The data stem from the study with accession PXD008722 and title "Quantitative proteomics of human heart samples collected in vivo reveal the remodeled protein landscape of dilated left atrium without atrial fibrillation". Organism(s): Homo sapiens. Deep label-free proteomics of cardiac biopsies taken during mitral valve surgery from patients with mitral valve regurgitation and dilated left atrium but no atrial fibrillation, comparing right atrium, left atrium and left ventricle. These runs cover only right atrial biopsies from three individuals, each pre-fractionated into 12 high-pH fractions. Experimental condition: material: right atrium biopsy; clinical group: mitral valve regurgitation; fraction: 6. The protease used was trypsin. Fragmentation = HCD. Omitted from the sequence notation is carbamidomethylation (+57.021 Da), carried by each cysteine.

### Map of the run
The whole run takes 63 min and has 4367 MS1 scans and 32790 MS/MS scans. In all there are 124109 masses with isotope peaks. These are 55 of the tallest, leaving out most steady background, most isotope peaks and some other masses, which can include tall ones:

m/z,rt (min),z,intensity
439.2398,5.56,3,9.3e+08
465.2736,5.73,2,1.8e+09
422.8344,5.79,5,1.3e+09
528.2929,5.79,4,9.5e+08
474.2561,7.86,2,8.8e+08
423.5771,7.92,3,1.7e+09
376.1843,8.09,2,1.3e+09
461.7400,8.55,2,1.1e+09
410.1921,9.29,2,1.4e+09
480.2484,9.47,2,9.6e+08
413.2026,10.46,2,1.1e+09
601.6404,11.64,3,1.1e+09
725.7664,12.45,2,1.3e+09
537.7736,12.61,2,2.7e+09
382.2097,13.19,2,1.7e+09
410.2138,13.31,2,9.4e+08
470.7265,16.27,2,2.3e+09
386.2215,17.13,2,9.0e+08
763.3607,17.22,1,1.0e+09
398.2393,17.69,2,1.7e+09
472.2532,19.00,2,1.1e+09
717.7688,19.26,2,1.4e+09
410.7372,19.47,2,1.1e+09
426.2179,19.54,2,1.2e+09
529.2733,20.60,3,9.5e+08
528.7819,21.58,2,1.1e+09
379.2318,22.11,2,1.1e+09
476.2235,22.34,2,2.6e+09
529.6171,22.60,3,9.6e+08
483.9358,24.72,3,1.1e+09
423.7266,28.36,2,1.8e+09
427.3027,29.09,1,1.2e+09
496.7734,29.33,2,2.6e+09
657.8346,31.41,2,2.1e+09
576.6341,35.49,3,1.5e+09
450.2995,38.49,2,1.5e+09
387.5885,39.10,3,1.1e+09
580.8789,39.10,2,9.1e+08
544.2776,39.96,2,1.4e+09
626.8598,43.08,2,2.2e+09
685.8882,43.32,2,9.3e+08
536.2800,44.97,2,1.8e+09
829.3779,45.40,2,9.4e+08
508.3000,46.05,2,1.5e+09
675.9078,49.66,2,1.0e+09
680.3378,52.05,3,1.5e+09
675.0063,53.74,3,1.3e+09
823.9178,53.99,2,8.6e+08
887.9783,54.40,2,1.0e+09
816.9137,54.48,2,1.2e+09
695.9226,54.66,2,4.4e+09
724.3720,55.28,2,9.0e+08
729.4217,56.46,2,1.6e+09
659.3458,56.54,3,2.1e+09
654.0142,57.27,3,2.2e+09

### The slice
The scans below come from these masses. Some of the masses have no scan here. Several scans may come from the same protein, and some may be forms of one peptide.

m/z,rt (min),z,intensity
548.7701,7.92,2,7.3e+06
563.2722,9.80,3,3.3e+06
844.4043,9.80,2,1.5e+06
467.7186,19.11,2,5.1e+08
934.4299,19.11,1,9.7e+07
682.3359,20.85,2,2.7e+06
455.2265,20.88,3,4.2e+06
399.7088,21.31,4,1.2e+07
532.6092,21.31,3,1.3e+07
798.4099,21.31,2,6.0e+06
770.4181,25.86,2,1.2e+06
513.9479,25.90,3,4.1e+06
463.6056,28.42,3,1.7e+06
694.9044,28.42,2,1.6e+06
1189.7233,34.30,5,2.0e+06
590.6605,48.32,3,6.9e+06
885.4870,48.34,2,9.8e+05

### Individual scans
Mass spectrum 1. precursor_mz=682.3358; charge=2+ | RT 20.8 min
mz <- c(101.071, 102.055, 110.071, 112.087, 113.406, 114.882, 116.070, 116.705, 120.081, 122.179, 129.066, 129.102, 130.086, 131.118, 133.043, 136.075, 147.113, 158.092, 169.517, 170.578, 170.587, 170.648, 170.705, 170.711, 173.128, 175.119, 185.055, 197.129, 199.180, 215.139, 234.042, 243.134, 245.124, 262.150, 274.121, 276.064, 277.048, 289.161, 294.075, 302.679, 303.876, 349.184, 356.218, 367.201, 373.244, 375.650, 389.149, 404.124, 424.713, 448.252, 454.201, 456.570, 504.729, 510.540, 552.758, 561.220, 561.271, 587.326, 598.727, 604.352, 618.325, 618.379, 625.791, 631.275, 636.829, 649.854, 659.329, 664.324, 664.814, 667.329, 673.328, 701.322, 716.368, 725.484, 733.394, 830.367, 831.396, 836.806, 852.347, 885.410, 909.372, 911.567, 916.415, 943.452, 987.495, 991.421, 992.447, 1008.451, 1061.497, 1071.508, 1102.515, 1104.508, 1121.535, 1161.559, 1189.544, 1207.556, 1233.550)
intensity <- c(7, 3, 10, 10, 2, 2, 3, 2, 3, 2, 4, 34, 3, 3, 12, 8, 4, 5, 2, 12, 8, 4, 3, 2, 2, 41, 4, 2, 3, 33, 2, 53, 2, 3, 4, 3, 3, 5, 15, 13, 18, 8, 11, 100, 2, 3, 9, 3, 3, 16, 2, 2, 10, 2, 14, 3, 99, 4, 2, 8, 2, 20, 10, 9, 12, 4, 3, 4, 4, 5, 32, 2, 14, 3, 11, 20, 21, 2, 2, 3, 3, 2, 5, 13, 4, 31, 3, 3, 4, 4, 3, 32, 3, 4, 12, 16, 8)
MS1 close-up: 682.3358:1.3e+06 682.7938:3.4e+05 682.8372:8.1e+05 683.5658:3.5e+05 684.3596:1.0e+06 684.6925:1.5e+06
Proposed peptide: LELCDERVSSR
Match confidence: almost certain, 99%
Fragment ions: y1 at 175.119, y2 at 262.150, y3 at 349.184, y4 at 448.252, y5 at 604.352, y5^2 at 302.679, y6 at 733.394, y6^2 at 367.201, y7^2 at 424.713, y8 at 1008.451, y8^2 at 504.729, y9 at 1121.535, y9^2 at 561.271, y10^2 at 625.791, b2 at 243.134, b3 at 356.218, b5 at 631.275, b7 at 916.415, b9 at 1102.515, b10 at 1189.544, y1-NH3 at 158.092, y2-NH3 at 245.124, y5-NH3 at 587.326, y6-NH3 at 716.368, y7-NH3 at 831.396, y8-NH3 at 991.421, y9-NH3 at 1104.508, y9-NH3^2 at 552.758, y10-NH3 at 1233.550, a2 at 215.139, a10 at 1161.559, precursor-H2O^2 at 673.328, int LC at 274.121, int CD at 276.064, int LCD at 389.149, imm(E) at 102.055, imm(R-NH3) at 112.087, imm(C(cam)) at 133.043

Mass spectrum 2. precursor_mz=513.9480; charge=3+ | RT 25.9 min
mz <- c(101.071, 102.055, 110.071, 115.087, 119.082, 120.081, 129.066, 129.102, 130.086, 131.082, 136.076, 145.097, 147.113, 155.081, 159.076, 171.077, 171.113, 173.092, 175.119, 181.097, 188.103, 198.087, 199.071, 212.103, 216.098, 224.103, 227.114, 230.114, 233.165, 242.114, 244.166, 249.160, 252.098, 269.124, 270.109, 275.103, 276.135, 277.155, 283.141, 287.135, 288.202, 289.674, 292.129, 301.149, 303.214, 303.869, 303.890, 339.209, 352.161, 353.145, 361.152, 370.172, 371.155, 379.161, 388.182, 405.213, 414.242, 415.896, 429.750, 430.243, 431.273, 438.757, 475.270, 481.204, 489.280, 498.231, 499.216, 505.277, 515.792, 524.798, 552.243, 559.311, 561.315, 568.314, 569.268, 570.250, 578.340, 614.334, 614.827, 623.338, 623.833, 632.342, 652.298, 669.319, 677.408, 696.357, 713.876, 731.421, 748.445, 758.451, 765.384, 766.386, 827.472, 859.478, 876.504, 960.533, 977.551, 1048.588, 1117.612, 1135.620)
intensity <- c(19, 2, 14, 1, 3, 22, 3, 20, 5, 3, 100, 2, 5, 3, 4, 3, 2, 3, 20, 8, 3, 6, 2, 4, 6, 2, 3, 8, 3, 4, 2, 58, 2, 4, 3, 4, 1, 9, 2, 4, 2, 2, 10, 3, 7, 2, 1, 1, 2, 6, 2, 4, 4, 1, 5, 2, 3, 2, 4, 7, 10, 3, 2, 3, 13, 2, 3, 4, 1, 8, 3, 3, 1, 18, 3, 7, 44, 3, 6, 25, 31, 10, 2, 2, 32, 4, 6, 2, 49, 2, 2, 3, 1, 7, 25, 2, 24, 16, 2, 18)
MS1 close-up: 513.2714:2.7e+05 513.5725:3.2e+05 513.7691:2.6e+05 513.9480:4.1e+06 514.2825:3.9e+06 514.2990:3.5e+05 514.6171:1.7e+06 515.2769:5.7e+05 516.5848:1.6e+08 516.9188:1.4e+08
Proposed peptide: LYQSATQAVFQKR
Match confidence: almost certain, 99%
Fragment ions: y1 at 175.119, y2 at 303.214, y3 at 431.273, y4 at 578.340, y4^2 at 289.674, y5 at 677.408, y5^2 at 339.209, y6 at 748.445, y7 at 876.504, y7^2 at 438.757, y8 at 977.551, y8^2 at 489.280, y9 at 1048.588, y9^2 at 524.798, y10 at 1135.620, y10^2 at 568.314, y11^2 at 632.342, y12^2 at 713.876, b2 at 277.155, b3 at 405.213, y3-NH3 at 414.242, y4-NH3 at 561.315, y6-NH3 at 731.421, y7-NH3 at 859.478, y7-NH3^2 at 430.243, y8-NH3 at 960.533, y9-H2O^2 at 515.792, y10-H2O at 1117.612, y10-H2O^2 at 559.311, y11-H2O^2 at 623.338, y11-NH3^2 at 623.833, b3-NH3 at 388.182, a2 at 249.160, int SA-CO at 131.082, int AT-CO at 145.097, int AT-H2O at 155.081, int SA at 159.076, int AV at 171.113, int AT at 173.092, int QS-CO at 188.103, int QS-H2O at 198.087, int TQ-H2O at 212.103, int QS at 216.098, int TQ at 230.114, int QSA-H2O at 269.124, int FQ at 276.135, int ATQ-H2O at 283.141, int QSA at 287.135, int YQ at 292.129, int ATQ at 301.149, int YQS-H2O at 361.152, int YQS at 379.161, imm(Q) at 101.071, imm(F) at 120.081, imm(Y) at 136.076

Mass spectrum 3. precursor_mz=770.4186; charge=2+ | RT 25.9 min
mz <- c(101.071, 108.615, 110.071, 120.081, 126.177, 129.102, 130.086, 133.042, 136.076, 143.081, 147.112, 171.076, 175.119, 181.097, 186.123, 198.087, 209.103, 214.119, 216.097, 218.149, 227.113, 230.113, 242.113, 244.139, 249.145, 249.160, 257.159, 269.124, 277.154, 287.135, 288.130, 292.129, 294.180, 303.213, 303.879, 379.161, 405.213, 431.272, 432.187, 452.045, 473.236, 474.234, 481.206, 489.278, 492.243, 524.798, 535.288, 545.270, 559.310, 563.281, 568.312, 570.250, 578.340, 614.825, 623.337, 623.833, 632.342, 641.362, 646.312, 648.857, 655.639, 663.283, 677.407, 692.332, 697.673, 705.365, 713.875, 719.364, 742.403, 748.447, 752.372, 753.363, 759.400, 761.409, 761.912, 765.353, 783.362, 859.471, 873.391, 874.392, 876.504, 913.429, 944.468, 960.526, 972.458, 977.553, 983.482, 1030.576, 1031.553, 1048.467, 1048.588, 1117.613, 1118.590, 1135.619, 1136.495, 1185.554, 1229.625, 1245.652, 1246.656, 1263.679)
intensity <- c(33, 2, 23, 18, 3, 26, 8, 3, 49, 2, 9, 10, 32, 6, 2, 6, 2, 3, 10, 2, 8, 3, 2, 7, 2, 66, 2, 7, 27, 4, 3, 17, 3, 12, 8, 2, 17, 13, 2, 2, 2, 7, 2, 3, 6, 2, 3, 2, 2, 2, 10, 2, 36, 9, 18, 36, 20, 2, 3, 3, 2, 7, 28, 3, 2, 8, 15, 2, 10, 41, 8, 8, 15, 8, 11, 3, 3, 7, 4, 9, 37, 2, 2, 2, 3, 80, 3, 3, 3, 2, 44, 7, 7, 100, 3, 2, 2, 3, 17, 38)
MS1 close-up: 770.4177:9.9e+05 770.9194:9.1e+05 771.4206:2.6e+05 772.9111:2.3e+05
Same neutral mass as scan 2, in a different charge state and at about the same time. The peaks in common include that scan's y8, y8^2, y9, y9^2, y10, y10^2, y11^2 and y12^2.
Proposed peptide: LYQSATQAVFQKR
Match confidence: almost certain, 99%
Fragment ions: y1 at 175.119, y2 at 303.213, y3 at 431.272, y4 at 578.340, y5 at 677.407, y6 at 748.447, y7 at 876.504, y8 at 977.553, y8^2 at 489.278, y9 at 1048.588, y9^2 at 524.798, y10 at 1135.619, y10^2 at 568.312, y11 at 1263.679, y11^2 at 632.342, y12^2 at 713.875, b2 at 277.154, b3 at 405.213, b4 at 492.243, b5 at 563.281, y7-NH3 at 859.471, y8-NH3 at 960.526, y9-H2O at 1030.576, y9-NH3 at 1031.553, y10-H2O at 1117.613, y10-NH3 at 1118.590, y10-H2O^2 at 559.310, y11-NH3 at 1246.656, y11-H2O^2 at 623.337, y11-NH3^2 at 623.833, y12-NH3^2 at 705.365, b4-H2O at 474.234, b5-H2O at 545.270, b6-H2O at 646.312, a2 at 249.160, a5 at 535.288, precursor-H2O^2 at 761.409, int QS-H2O at 198.087, int QS at 216.097, int TQ at 230.113, int QK at 257.159, int QSA-H2O at 269.124, int QSA at 287.135, int YQ at 292.129, int YQS at 379.161, imm(Q) at 101.071, imm(F) at 120.081, imm(Y) at 136.076, precursor-H2O^2 iso1 at 761.912

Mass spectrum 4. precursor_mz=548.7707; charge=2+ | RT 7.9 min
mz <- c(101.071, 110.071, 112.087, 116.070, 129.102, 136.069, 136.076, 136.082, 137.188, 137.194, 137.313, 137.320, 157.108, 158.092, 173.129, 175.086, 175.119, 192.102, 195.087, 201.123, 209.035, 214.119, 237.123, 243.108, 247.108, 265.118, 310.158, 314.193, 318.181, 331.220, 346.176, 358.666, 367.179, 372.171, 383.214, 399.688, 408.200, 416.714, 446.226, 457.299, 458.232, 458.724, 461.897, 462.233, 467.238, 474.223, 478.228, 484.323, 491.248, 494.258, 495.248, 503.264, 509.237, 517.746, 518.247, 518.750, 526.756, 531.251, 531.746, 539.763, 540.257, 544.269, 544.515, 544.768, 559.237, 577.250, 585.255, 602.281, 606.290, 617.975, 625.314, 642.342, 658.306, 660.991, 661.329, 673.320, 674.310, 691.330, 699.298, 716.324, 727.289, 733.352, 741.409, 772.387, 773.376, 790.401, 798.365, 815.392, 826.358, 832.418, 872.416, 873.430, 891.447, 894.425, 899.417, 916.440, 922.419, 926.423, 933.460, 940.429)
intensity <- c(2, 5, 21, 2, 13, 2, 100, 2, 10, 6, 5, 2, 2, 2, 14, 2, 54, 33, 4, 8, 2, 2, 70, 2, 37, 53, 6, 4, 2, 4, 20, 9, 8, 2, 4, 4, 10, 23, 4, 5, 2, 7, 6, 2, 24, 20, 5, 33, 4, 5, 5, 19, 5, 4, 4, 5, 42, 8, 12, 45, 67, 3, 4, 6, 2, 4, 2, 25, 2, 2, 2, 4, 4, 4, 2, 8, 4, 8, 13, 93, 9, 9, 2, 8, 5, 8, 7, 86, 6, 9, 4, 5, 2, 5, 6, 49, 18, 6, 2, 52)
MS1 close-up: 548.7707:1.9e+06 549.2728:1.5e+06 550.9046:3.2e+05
Proposed peptide: YTVNQCRR
Match confidence: almost certain, 99%
Fragment ions: y1 at 175.119, y2 at 331.220, y3 at 491.248, y4^2 at 310.158, y5 at 733.352, y5^2 at 367.179, y6 at 832.418, y6^2 at 416.714, y7 at 933.460, y7^2 at 467.238, b2 at 265.118, b4 at 478.228, b5 at 606.290, b7 at 922.419, y1-H2O at 157.108, y1-NH3 at 158.092, y2-NH3 at 314.193, y3-NH3 at 474.223, y4-NH3 at 602.281, y5-NH3 at 716.324, y5-NH3^2 at 358.666, y6-NH3 at 815.392, y6-NH3^2 at 408.200, y7-NH3 at 916.440, y7-H2O^2 at 458.232, y7-NH3^2 at 458.724, b2-H2O at 247.108, b3-H2O at 346.176, a2 at 237.123, a7 at 894.425, precursor-H2O^2 at 539.763, precursor-NH3^2 at 540.257, int TV-CO at 173.129, int TV at 201.123, int VN at 214.119, int NQ at 243.108, int NQCR at 559.237, imm(Q) at 101.071, imm(R-NH3) at 112.087, imm(Y) at 136.076

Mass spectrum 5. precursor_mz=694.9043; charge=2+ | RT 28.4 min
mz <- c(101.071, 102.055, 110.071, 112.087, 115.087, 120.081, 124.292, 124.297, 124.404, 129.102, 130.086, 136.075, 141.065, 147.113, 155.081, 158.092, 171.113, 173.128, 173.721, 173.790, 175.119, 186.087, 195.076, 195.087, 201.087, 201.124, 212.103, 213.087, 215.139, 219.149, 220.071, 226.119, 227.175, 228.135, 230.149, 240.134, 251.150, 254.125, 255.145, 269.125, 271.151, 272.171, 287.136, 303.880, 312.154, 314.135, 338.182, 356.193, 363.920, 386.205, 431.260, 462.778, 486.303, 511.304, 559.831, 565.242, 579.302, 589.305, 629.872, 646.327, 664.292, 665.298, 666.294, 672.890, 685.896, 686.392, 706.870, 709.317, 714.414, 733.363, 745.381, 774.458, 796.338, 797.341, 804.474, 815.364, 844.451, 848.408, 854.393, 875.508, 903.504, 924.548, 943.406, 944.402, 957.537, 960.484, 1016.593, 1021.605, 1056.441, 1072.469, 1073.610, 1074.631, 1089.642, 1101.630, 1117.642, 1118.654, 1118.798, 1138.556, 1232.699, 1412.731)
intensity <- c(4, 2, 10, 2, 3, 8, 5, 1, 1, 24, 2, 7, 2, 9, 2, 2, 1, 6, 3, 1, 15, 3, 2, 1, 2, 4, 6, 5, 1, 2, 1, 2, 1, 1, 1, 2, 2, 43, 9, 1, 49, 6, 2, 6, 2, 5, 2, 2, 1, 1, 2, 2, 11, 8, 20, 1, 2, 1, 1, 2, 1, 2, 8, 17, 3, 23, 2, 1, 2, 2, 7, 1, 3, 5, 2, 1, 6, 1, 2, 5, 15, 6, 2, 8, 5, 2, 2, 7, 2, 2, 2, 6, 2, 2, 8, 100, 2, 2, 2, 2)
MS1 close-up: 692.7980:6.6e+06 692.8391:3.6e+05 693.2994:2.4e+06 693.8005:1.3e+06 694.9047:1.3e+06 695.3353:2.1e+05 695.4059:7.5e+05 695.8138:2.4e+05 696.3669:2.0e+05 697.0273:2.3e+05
Proposed peptide: NRPPPLVEITPR
Match confidence: almost certain, 99%
Fragment ions: y1 at 175.119, y2 at 272.171, y4 at 486.303, y6 at 714.414, y8 at 924.548, y8^2 at 462.778, y9 at 1021.605, y9^2 at 511.304, y10 at 1118.654, y10^2 at 559.831, b2 at 271.151, b7 at 774.458, b8 at 903.504, b9 at 1016.593, b10 at 1117.642, y1-NH3 at 158.092, y2-NH3 at 255.145, y3-NH3 at 356.193, y10-NH3 at 1101.630, b2-NH3 at 254.125, a8 at 875.508, a10 at 1089.642, precursor-H2O^2 at 685.896, precursor-NH3^2 at 686.392, int IT at 215.139, imm(E) at 102.055, imm(R-NH3) at 112.087

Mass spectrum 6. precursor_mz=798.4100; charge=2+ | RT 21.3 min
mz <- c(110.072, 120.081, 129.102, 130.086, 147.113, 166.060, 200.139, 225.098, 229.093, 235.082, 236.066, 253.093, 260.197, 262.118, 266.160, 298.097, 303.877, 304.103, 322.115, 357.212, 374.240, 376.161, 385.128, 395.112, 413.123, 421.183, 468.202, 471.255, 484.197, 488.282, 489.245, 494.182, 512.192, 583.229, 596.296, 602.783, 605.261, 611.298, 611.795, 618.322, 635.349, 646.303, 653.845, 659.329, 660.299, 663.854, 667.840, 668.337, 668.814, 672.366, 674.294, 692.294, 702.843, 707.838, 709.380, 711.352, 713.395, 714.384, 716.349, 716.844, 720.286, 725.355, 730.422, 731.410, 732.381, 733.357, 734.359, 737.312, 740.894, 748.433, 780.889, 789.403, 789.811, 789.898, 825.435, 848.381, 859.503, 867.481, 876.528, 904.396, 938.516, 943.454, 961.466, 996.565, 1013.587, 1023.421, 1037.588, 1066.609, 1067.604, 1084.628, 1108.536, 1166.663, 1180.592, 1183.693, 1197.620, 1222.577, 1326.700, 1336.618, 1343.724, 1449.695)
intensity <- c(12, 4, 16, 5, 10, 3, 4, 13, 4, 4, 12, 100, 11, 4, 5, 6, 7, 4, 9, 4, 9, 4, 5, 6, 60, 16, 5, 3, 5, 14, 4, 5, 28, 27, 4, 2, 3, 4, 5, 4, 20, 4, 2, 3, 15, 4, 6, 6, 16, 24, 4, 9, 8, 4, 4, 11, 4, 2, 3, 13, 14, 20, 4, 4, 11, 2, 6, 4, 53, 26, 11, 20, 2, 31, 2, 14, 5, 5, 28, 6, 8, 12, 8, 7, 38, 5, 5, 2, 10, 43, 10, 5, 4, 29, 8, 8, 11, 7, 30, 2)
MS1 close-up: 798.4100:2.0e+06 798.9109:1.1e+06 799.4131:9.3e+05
Proposed peptide: DHCVAHKLFNNLK
Match confidence: almost certain, 99%
Fragment ions: y1 at 147.113, y2 at 260.197, y3 at 374.240, y4 at 488.282, y5 at 635.349, y6 at 748.433, y7 at 876.528, y8 at 1013.587, y9 at 1084.628, y10 at 1183.693, y11 at 1343.724, y11^2 at 672.366, y12^2 at 740.894, b2 at 253.093, b3 at 413.123, b4 at 512.192, b5 at 583.229, b6 at 720.286, b7 at 848.381, b8 at 961.466, b9 at 1108.536, b10 at 1222.577, b10^2 at 611.795, b11 at 1336.618, b11^2 at 668.814, b12 at 1449.695, b12^2 at 725.355, y1-H2O at 129.102, y1-NH3 at 130.086, y3-NH3 at 357.212, y4-NH3 at 471.255, y5-NH3 at 618.322, y6-NH3 at 731.410, y7-NH3 at 859.503, y8-NH3 at 996.565, y9-NH3 at 1067.604, y10-NH3 at 1166.663, y11-NH3 at 1326.700, y11-NH3^2 at 663.854, y12-NH3^2 at 732.381, b2-H2O at 235.082, b3-H2O at 395.112, b4-H2O at 494.182, b8-H2O at 943.454, b10-H2O^2 at 602.783, b11-NH3^2 at 660.299, b12-H2O^2 at 716.349, b12-NH3^2 at 716.844, a2 at 225.098, a3 at 385.128, a4 at 484.197, a6 at 692.294, precursor-H2O^2 at 789.403, precursor-NH3^2 at 789.898, int NN at 229.093, int FN at 262.118, int HK at 266.160, int HC at 298.097, int FNN at 376.161, int HCVA at 468.202, int LFNN at 489.245, imm(H) at 110.072, imm(F) at 120.081

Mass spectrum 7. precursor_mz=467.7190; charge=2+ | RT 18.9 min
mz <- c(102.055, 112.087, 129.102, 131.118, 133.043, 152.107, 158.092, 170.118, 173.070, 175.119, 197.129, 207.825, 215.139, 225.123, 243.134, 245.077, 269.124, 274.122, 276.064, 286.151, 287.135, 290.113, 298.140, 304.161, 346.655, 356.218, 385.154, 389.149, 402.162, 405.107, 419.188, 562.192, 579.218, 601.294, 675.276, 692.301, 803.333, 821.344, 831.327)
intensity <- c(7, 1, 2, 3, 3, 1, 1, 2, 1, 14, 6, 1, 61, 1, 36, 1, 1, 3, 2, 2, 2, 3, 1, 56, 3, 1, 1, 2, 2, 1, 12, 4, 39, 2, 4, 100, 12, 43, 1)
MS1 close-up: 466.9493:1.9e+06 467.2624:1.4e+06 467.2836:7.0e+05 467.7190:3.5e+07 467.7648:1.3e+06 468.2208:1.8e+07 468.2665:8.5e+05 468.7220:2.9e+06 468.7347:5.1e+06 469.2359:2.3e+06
Relative to scan 1, the neutral mass is about 429.23 Da lighter. The peaks in common include that scan's b2, b3 and y1. Shifted by that mass, divided by the ion's charge: scan 1's y6 to 304.161 (y2 here), y8 to 579.218 (y4 here), y8^2 to 290.113 (y4^2 here), y9 to 692.301 (y5 here), y9^2 to 346.655 (y5^2 here).
Proposed peptide: LELCDER
Match confidence: almost certain, 99%
Fragment ions: y1 at 175.119, y2 at 304.161, y3 at 419.188, y4 at 579.218, y4^2 at 290.113, y5 at 692.301, y5^2 at 346.655, y6 at 821.344, b2 at 243.134, b3 at 356.218, y1-NH3 at 158.092, y2-H2O at 286.151, y2-NH3 at 287.135, y3-NH3 at 402.162, y4-NH3 at 562.192, y5-NH3 at 675.276, y6-H2O at 803.333, b2-H2O at 225.123, a2 at 215.139, int DE at 245.077, int LC at 274.122, int CD at 276.064, int LCD at 389.149, int CDE at 405.107, imm(E) at 102.055, imm(R-NH3) at 112.087, imm(C(cam)) at 133.043

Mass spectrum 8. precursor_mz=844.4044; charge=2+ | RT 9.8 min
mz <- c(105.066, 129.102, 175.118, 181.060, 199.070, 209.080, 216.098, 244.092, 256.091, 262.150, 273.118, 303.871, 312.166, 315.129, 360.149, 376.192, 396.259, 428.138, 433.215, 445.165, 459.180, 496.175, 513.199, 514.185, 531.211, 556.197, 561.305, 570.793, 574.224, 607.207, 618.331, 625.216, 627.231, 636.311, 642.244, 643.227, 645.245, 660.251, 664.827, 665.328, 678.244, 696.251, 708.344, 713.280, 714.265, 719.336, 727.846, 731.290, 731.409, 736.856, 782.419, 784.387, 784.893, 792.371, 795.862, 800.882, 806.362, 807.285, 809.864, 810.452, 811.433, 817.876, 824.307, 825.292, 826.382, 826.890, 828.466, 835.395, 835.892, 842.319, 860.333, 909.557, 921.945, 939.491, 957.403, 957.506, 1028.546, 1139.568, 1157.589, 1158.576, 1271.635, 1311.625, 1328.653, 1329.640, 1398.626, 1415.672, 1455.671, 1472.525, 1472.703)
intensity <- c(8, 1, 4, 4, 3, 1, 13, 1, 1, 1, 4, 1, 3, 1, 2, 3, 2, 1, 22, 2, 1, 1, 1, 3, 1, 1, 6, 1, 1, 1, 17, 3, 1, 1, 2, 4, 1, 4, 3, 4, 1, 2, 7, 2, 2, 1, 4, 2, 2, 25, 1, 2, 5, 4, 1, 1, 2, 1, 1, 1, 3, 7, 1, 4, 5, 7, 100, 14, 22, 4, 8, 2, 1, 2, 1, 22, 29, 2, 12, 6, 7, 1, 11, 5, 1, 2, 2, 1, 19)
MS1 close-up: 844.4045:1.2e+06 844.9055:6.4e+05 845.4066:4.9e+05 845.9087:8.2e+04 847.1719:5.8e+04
Proposed peptide: SQGSGNEAEPLGKGNSR
Match confidence: almost certain, 99%
Fragment ions: y1 at 175.118, y2 at 262.150, y3 at 376.192, y4 at 433.215, y5 at 561.305, y6 at 618.331, y7 at 731.409, y8 at 828.466, y9 at 957.506, y10 at 1028.546, y11 at 1157.589, y12 at 1271.635, y12^2 at 636.311, y13 at 1328.653, y13^2 at 664.827, y14 at 1415.672, y14^2 at 708.344, y15 at 1472.703, y15^2 at 736.856, y16^2 at 800.882, b2 at 216.098, b3 at 273.118, b4 at 360.149, b6 at 531.211, b7 at 660.251, b8 at 731.290, b9 at 860.333, y8-H2O at 810.452, y8-NH3 at 811.433, y9-H2O at 939.491, y11-H2O at 1139.568, y11-NH3^2 at 570.793, y13-NH3 at 1311.625, y15-NH3 at 1455.671, y15-H2O^2 at 727.846, y16-NH3^2 at 792.371, b2-NH3 at 199.070, b3-NH3 at 256.091, b6-H2O at 513.199, b6-NH3 at 514.185, b7-H2O at 642.244, b7-NH3 at 643.227, b8-H2O at 713.280, b8-NH3 at 714.265, b9-H2O at 842.319, precursor-H2O^2 at 835.395, precursor-NH3^2 at 835.892, int NE at 244.092, int NEA at 315.129, int PLGK at 396.259, y13^2 iso1 at 665.328

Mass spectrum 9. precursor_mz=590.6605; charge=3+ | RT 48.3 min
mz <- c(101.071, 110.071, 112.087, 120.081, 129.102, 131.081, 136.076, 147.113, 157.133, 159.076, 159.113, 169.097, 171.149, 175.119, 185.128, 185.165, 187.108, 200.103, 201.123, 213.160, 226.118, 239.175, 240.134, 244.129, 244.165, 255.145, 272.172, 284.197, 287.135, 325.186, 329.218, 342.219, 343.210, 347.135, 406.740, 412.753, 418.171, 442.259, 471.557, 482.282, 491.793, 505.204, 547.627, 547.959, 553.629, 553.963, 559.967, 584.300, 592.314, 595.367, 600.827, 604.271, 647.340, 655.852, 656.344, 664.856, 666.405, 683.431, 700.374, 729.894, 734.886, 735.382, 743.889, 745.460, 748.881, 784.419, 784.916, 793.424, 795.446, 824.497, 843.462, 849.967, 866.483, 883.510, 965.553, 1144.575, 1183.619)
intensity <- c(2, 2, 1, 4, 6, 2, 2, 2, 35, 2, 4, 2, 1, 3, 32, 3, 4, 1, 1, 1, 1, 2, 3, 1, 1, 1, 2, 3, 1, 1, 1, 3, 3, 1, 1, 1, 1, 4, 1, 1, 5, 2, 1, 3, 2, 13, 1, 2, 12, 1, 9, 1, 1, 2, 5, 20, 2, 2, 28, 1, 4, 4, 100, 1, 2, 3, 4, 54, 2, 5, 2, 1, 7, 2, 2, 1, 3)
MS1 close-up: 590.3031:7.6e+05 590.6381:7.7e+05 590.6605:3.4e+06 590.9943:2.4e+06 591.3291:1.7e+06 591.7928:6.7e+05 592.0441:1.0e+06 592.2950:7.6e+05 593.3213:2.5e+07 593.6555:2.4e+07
Proposed peptide: ALVSAQW[Dioxidation]VAEALRAPR
Match confidence: highly likely, 90%
Fragment ions: y1 at 175.119, y2 at 272.172, y3 at 343.210, y6 at 683.431, y6^2 at 342.219, y7^2 at 406.740, y8 at 883.510, y9^2 at 491.793, y10^2 at 600.827, y11^2 at 664.856, y12^2 at 700.374, y13^2 at 743.889, y14^2 at 793.424, y15^2 at 849.967, b2 at 185.128, b3 at 284.197, y2-NH3 at 255.145, y4-NH3 at 482.282, y5-NH3 at 595.367, y6-NH3 at 666.405, y7-NH3 at 795.446, y8-NH3 at 866.483, y9-NH3 at 965.553, y10-NH3 at 1183.619, y10-NH3^2 at 592.314, y11-H2O^2 at 655.852, y11-NH3^2 at 656.344, y13-H2O^2 at 734.886, y13-NH3^2 at 735.382, y14-H2O^2 at 784.419, y14-NH3^2 at 784.916, a2 at 157.133, int SA-CO at 131.081, int SA at 159.076, int VS-CO at 159.113, int AP at 169.097, int LV-CO at 185.165, int VS at 187.108, int AQ at 200.103, int LV at 213.160, int SAQ at 287.135, int QW[Dioxidation] at 347.135, int AQW[Dioxidation] at 418.171, int SAQW[Dioxidation] at 505.204, imm(Q) at 101.071, imm(R-NH3) at 112.087

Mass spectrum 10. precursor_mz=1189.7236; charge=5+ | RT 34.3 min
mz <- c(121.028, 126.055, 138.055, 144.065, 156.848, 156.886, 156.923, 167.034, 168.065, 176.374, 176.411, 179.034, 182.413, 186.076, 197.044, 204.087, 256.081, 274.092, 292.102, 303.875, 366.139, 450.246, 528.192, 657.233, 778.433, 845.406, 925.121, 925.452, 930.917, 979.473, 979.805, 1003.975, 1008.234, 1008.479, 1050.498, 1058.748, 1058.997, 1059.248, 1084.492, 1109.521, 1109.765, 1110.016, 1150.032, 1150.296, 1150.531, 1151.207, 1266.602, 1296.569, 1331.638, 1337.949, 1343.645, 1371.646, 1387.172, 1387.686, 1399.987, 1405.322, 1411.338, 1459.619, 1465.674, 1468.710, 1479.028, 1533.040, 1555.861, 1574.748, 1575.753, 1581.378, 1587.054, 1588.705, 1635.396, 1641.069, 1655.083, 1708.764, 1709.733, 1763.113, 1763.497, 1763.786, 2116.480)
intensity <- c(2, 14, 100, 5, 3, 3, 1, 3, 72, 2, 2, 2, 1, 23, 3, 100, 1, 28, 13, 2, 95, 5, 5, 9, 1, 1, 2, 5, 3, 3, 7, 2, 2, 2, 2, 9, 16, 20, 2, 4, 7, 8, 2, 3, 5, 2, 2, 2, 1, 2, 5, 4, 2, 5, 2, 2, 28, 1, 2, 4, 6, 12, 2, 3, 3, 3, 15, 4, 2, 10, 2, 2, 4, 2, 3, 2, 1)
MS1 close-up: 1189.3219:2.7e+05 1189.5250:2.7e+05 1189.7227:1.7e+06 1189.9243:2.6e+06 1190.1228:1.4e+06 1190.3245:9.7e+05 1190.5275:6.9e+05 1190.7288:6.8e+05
Proposed peptide: NLASRPYTFHSHGITYYKEHEGAIYPDN[Glycan:HexNAc4Hex5NeuAc1]TTDFQR via the M+2 peak
Match confidence: highly likely, 90%
Fragment ions: y3 at 450.246, y15 at 1763.786, b13 at 1468.710, b21^2 at 1266.602, b24^2 at 1387.172, b24^3 at 925.121, b25^3 at 979.473, b27^2 at 1574.748, HexNAc fragment oxonium at 138.055, HexNAc fragment oxonium at 144.065, HexNAc-2H2O oxonium at 168.065, HexNAc-H2O oxonium at 186.076, HexNAc oxonium at 204.087, NeuAc-H2O oxonium at 274.092, NeuAc oxonium at 292.102, HexHexNAc oxonium at 366.139, Hex2HexNAc oxonium at 528.192, HexHexNAcNeuAc oxonium at 657.233, Y1^4 at 1058.748, Y2^4 at 1109.521, Y3^4 at 1150.032, Y0^3 at 1343.645, Y1^3 at 1411.338, Y2^3 at 1479.028, Y3^3 at 1533.040, Y4^3 at 1587.054, Y5^3 at 1641.069, Y1^2 at 2116.480, b24^3 iso1 at 925.452, b25^3 iso1 at 979.805, Y1^4 iso1 at 1058.997, Y1^4 iso2 at 1059.248, Y2^4 iso1 at 1109.765, Y2^4 iso2 at 1110.016

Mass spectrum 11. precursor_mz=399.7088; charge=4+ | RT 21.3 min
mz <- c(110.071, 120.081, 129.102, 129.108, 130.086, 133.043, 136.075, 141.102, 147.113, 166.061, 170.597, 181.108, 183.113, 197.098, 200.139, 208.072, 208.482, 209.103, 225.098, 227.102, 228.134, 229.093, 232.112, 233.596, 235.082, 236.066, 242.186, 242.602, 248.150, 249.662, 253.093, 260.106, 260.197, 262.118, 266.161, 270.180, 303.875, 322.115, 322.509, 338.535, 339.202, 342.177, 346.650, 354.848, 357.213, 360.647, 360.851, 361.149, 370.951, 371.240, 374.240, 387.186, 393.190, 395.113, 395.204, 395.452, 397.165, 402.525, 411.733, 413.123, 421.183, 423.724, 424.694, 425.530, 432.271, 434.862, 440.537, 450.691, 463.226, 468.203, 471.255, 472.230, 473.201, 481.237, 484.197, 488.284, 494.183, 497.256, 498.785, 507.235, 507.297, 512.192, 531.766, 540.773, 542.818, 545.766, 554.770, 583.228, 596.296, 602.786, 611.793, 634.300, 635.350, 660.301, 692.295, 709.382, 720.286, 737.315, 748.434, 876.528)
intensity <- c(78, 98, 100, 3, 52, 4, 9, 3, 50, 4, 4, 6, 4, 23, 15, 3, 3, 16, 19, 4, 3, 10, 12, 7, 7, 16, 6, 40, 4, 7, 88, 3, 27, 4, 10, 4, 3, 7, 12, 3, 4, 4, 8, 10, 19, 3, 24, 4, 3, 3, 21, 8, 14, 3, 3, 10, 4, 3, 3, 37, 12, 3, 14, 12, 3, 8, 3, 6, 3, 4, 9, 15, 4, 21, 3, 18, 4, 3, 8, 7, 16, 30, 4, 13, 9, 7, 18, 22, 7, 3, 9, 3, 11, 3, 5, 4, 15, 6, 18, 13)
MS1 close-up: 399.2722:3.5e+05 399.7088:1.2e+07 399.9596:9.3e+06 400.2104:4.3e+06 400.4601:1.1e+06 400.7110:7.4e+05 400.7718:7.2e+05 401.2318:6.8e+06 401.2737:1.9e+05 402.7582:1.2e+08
Same neutral mass as scan 6, at another charge and at about the same time. The peaks in common include that scan's b10^2, y1, y2, y3, y4, y5, y6 and y7.
Proposed peptide: DHCVAHKLFNNLK
Match confidence: almost certain, 99%
Fragment ions: y1 at 147.113, y2 at 260.197, y3 at 374.240, y4 at 488.284, y5 at 635.350, y6 at 748.434, y7 at 876.528, y8^2 at 507.297, y8^3 at 338.535, y9^2 at 542.818, y12^4 at 370.951, b2 at 253.093, b3 at 413.123, b4 at 512.192, b5 at 583.228, b6 at 720.286, b6^2 at 360.647, b7^2 at 424.694, b8^2 at 481.237, b9^2 at 554.770, b10^2 at 611.793, y1-H2O at 129.102, y1-NH3 at 130.086, y2-H2O at 242.186, y3-NH3 at 357.213, y4-NH3 at 471.255, y8-NH3^2 at 498.785, b2-H2O at 235.082, b3-H2O at 395.113, b4-H2O at 494.183, b8-H2O^2 at 472.230, b9-H2O^2 at 545.766, b10-H2O^2 at 602.786, b11-NH3^2 at 660.301, a2 at 225.098, a4 at 484.197, a6 at 692.295, precursor-H2O^4 at 395.204, precursor-NH3^4 at 395.452, int AH-CO at 181.108, int NL-CO at 200.139, int AH at 209.103, int NL at 228.134, int NN at 229.093, int CV-CO at 232.112, int CV at 260.106, int FN at 262.118, int HK at 266.161, int NNL at 342.177, int HCV at 397.165, int HCVA at 468.203, imm(H) at 110.071, imm(F) at 120.081, imm(C(cam)) at 133.043

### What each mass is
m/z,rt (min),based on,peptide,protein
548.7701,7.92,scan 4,YTVNQCRR,CP
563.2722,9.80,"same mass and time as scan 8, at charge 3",SQGSGNEAEPLGKGNSR,SPATS2L
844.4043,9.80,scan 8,SQGSGNEAEPLGKGNSR,SPATS2L
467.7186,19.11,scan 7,LELCDER,UQCRH
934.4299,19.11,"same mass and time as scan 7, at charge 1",LELCDER,UQCRH
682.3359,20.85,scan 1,LELCDERVSSR,UQCRH
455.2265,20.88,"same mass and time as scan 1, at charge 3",LELCDERVSSR,UQCRH
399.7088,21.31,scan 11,DHCVAHKLFNNLK,UQCRH (or a close relative)
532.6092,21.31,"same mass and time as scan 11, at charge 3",DHCVAHKLFNNLK,UQCRH (or a close relative)
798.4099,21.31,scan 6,DHCVAHKLFNNLK,UQCRH (or a close relative)
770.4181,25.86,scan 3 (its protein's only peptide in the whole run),LYQSATQAVFQKR,RABGGTA (rests on one peptide)
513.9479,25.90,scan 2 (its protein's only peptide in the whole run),LYQSATQAVFQKR,RABGGTA (rests on one peptide)
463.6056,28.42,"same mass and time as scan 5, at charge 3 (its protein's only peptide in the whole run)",NRPPPLVEITPR,LMOD3 (rests on one peptide)
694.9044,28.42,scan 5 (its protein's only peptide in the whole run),NRPPPLVEITPR,LMOD3 (rests on one peptide)
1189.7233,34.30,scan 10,NLASRPYTFHSHGITYYKEHEGAIYPDN[Glycan:HexNAc4Hex5NeuAc1]TTDFQR via the M+2 peak,CP
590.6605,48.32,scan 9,ALVSAQW[Dioxidation]VAEALRAPR,MPST
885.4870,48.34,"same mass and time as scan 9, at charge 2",ALVSAQW[Dioxidation]VAEALRAPR,MPST

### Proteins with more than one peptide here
- Scans 1, 6, 7 and 11: 3 peptides of Cytochrome b-c1 complex subunit 6, mitochondrial (UQCRH, P07919). These scans cover residues 50-60 and 79-91 of its 91 residues. 1 of the peptides could also come from a close relative.
- Scans 4 and 10: 2 peptides of Ceruloplasmin (CP, P00450). These scans cover residues 111-144 and 713-720 of its 1065 residues.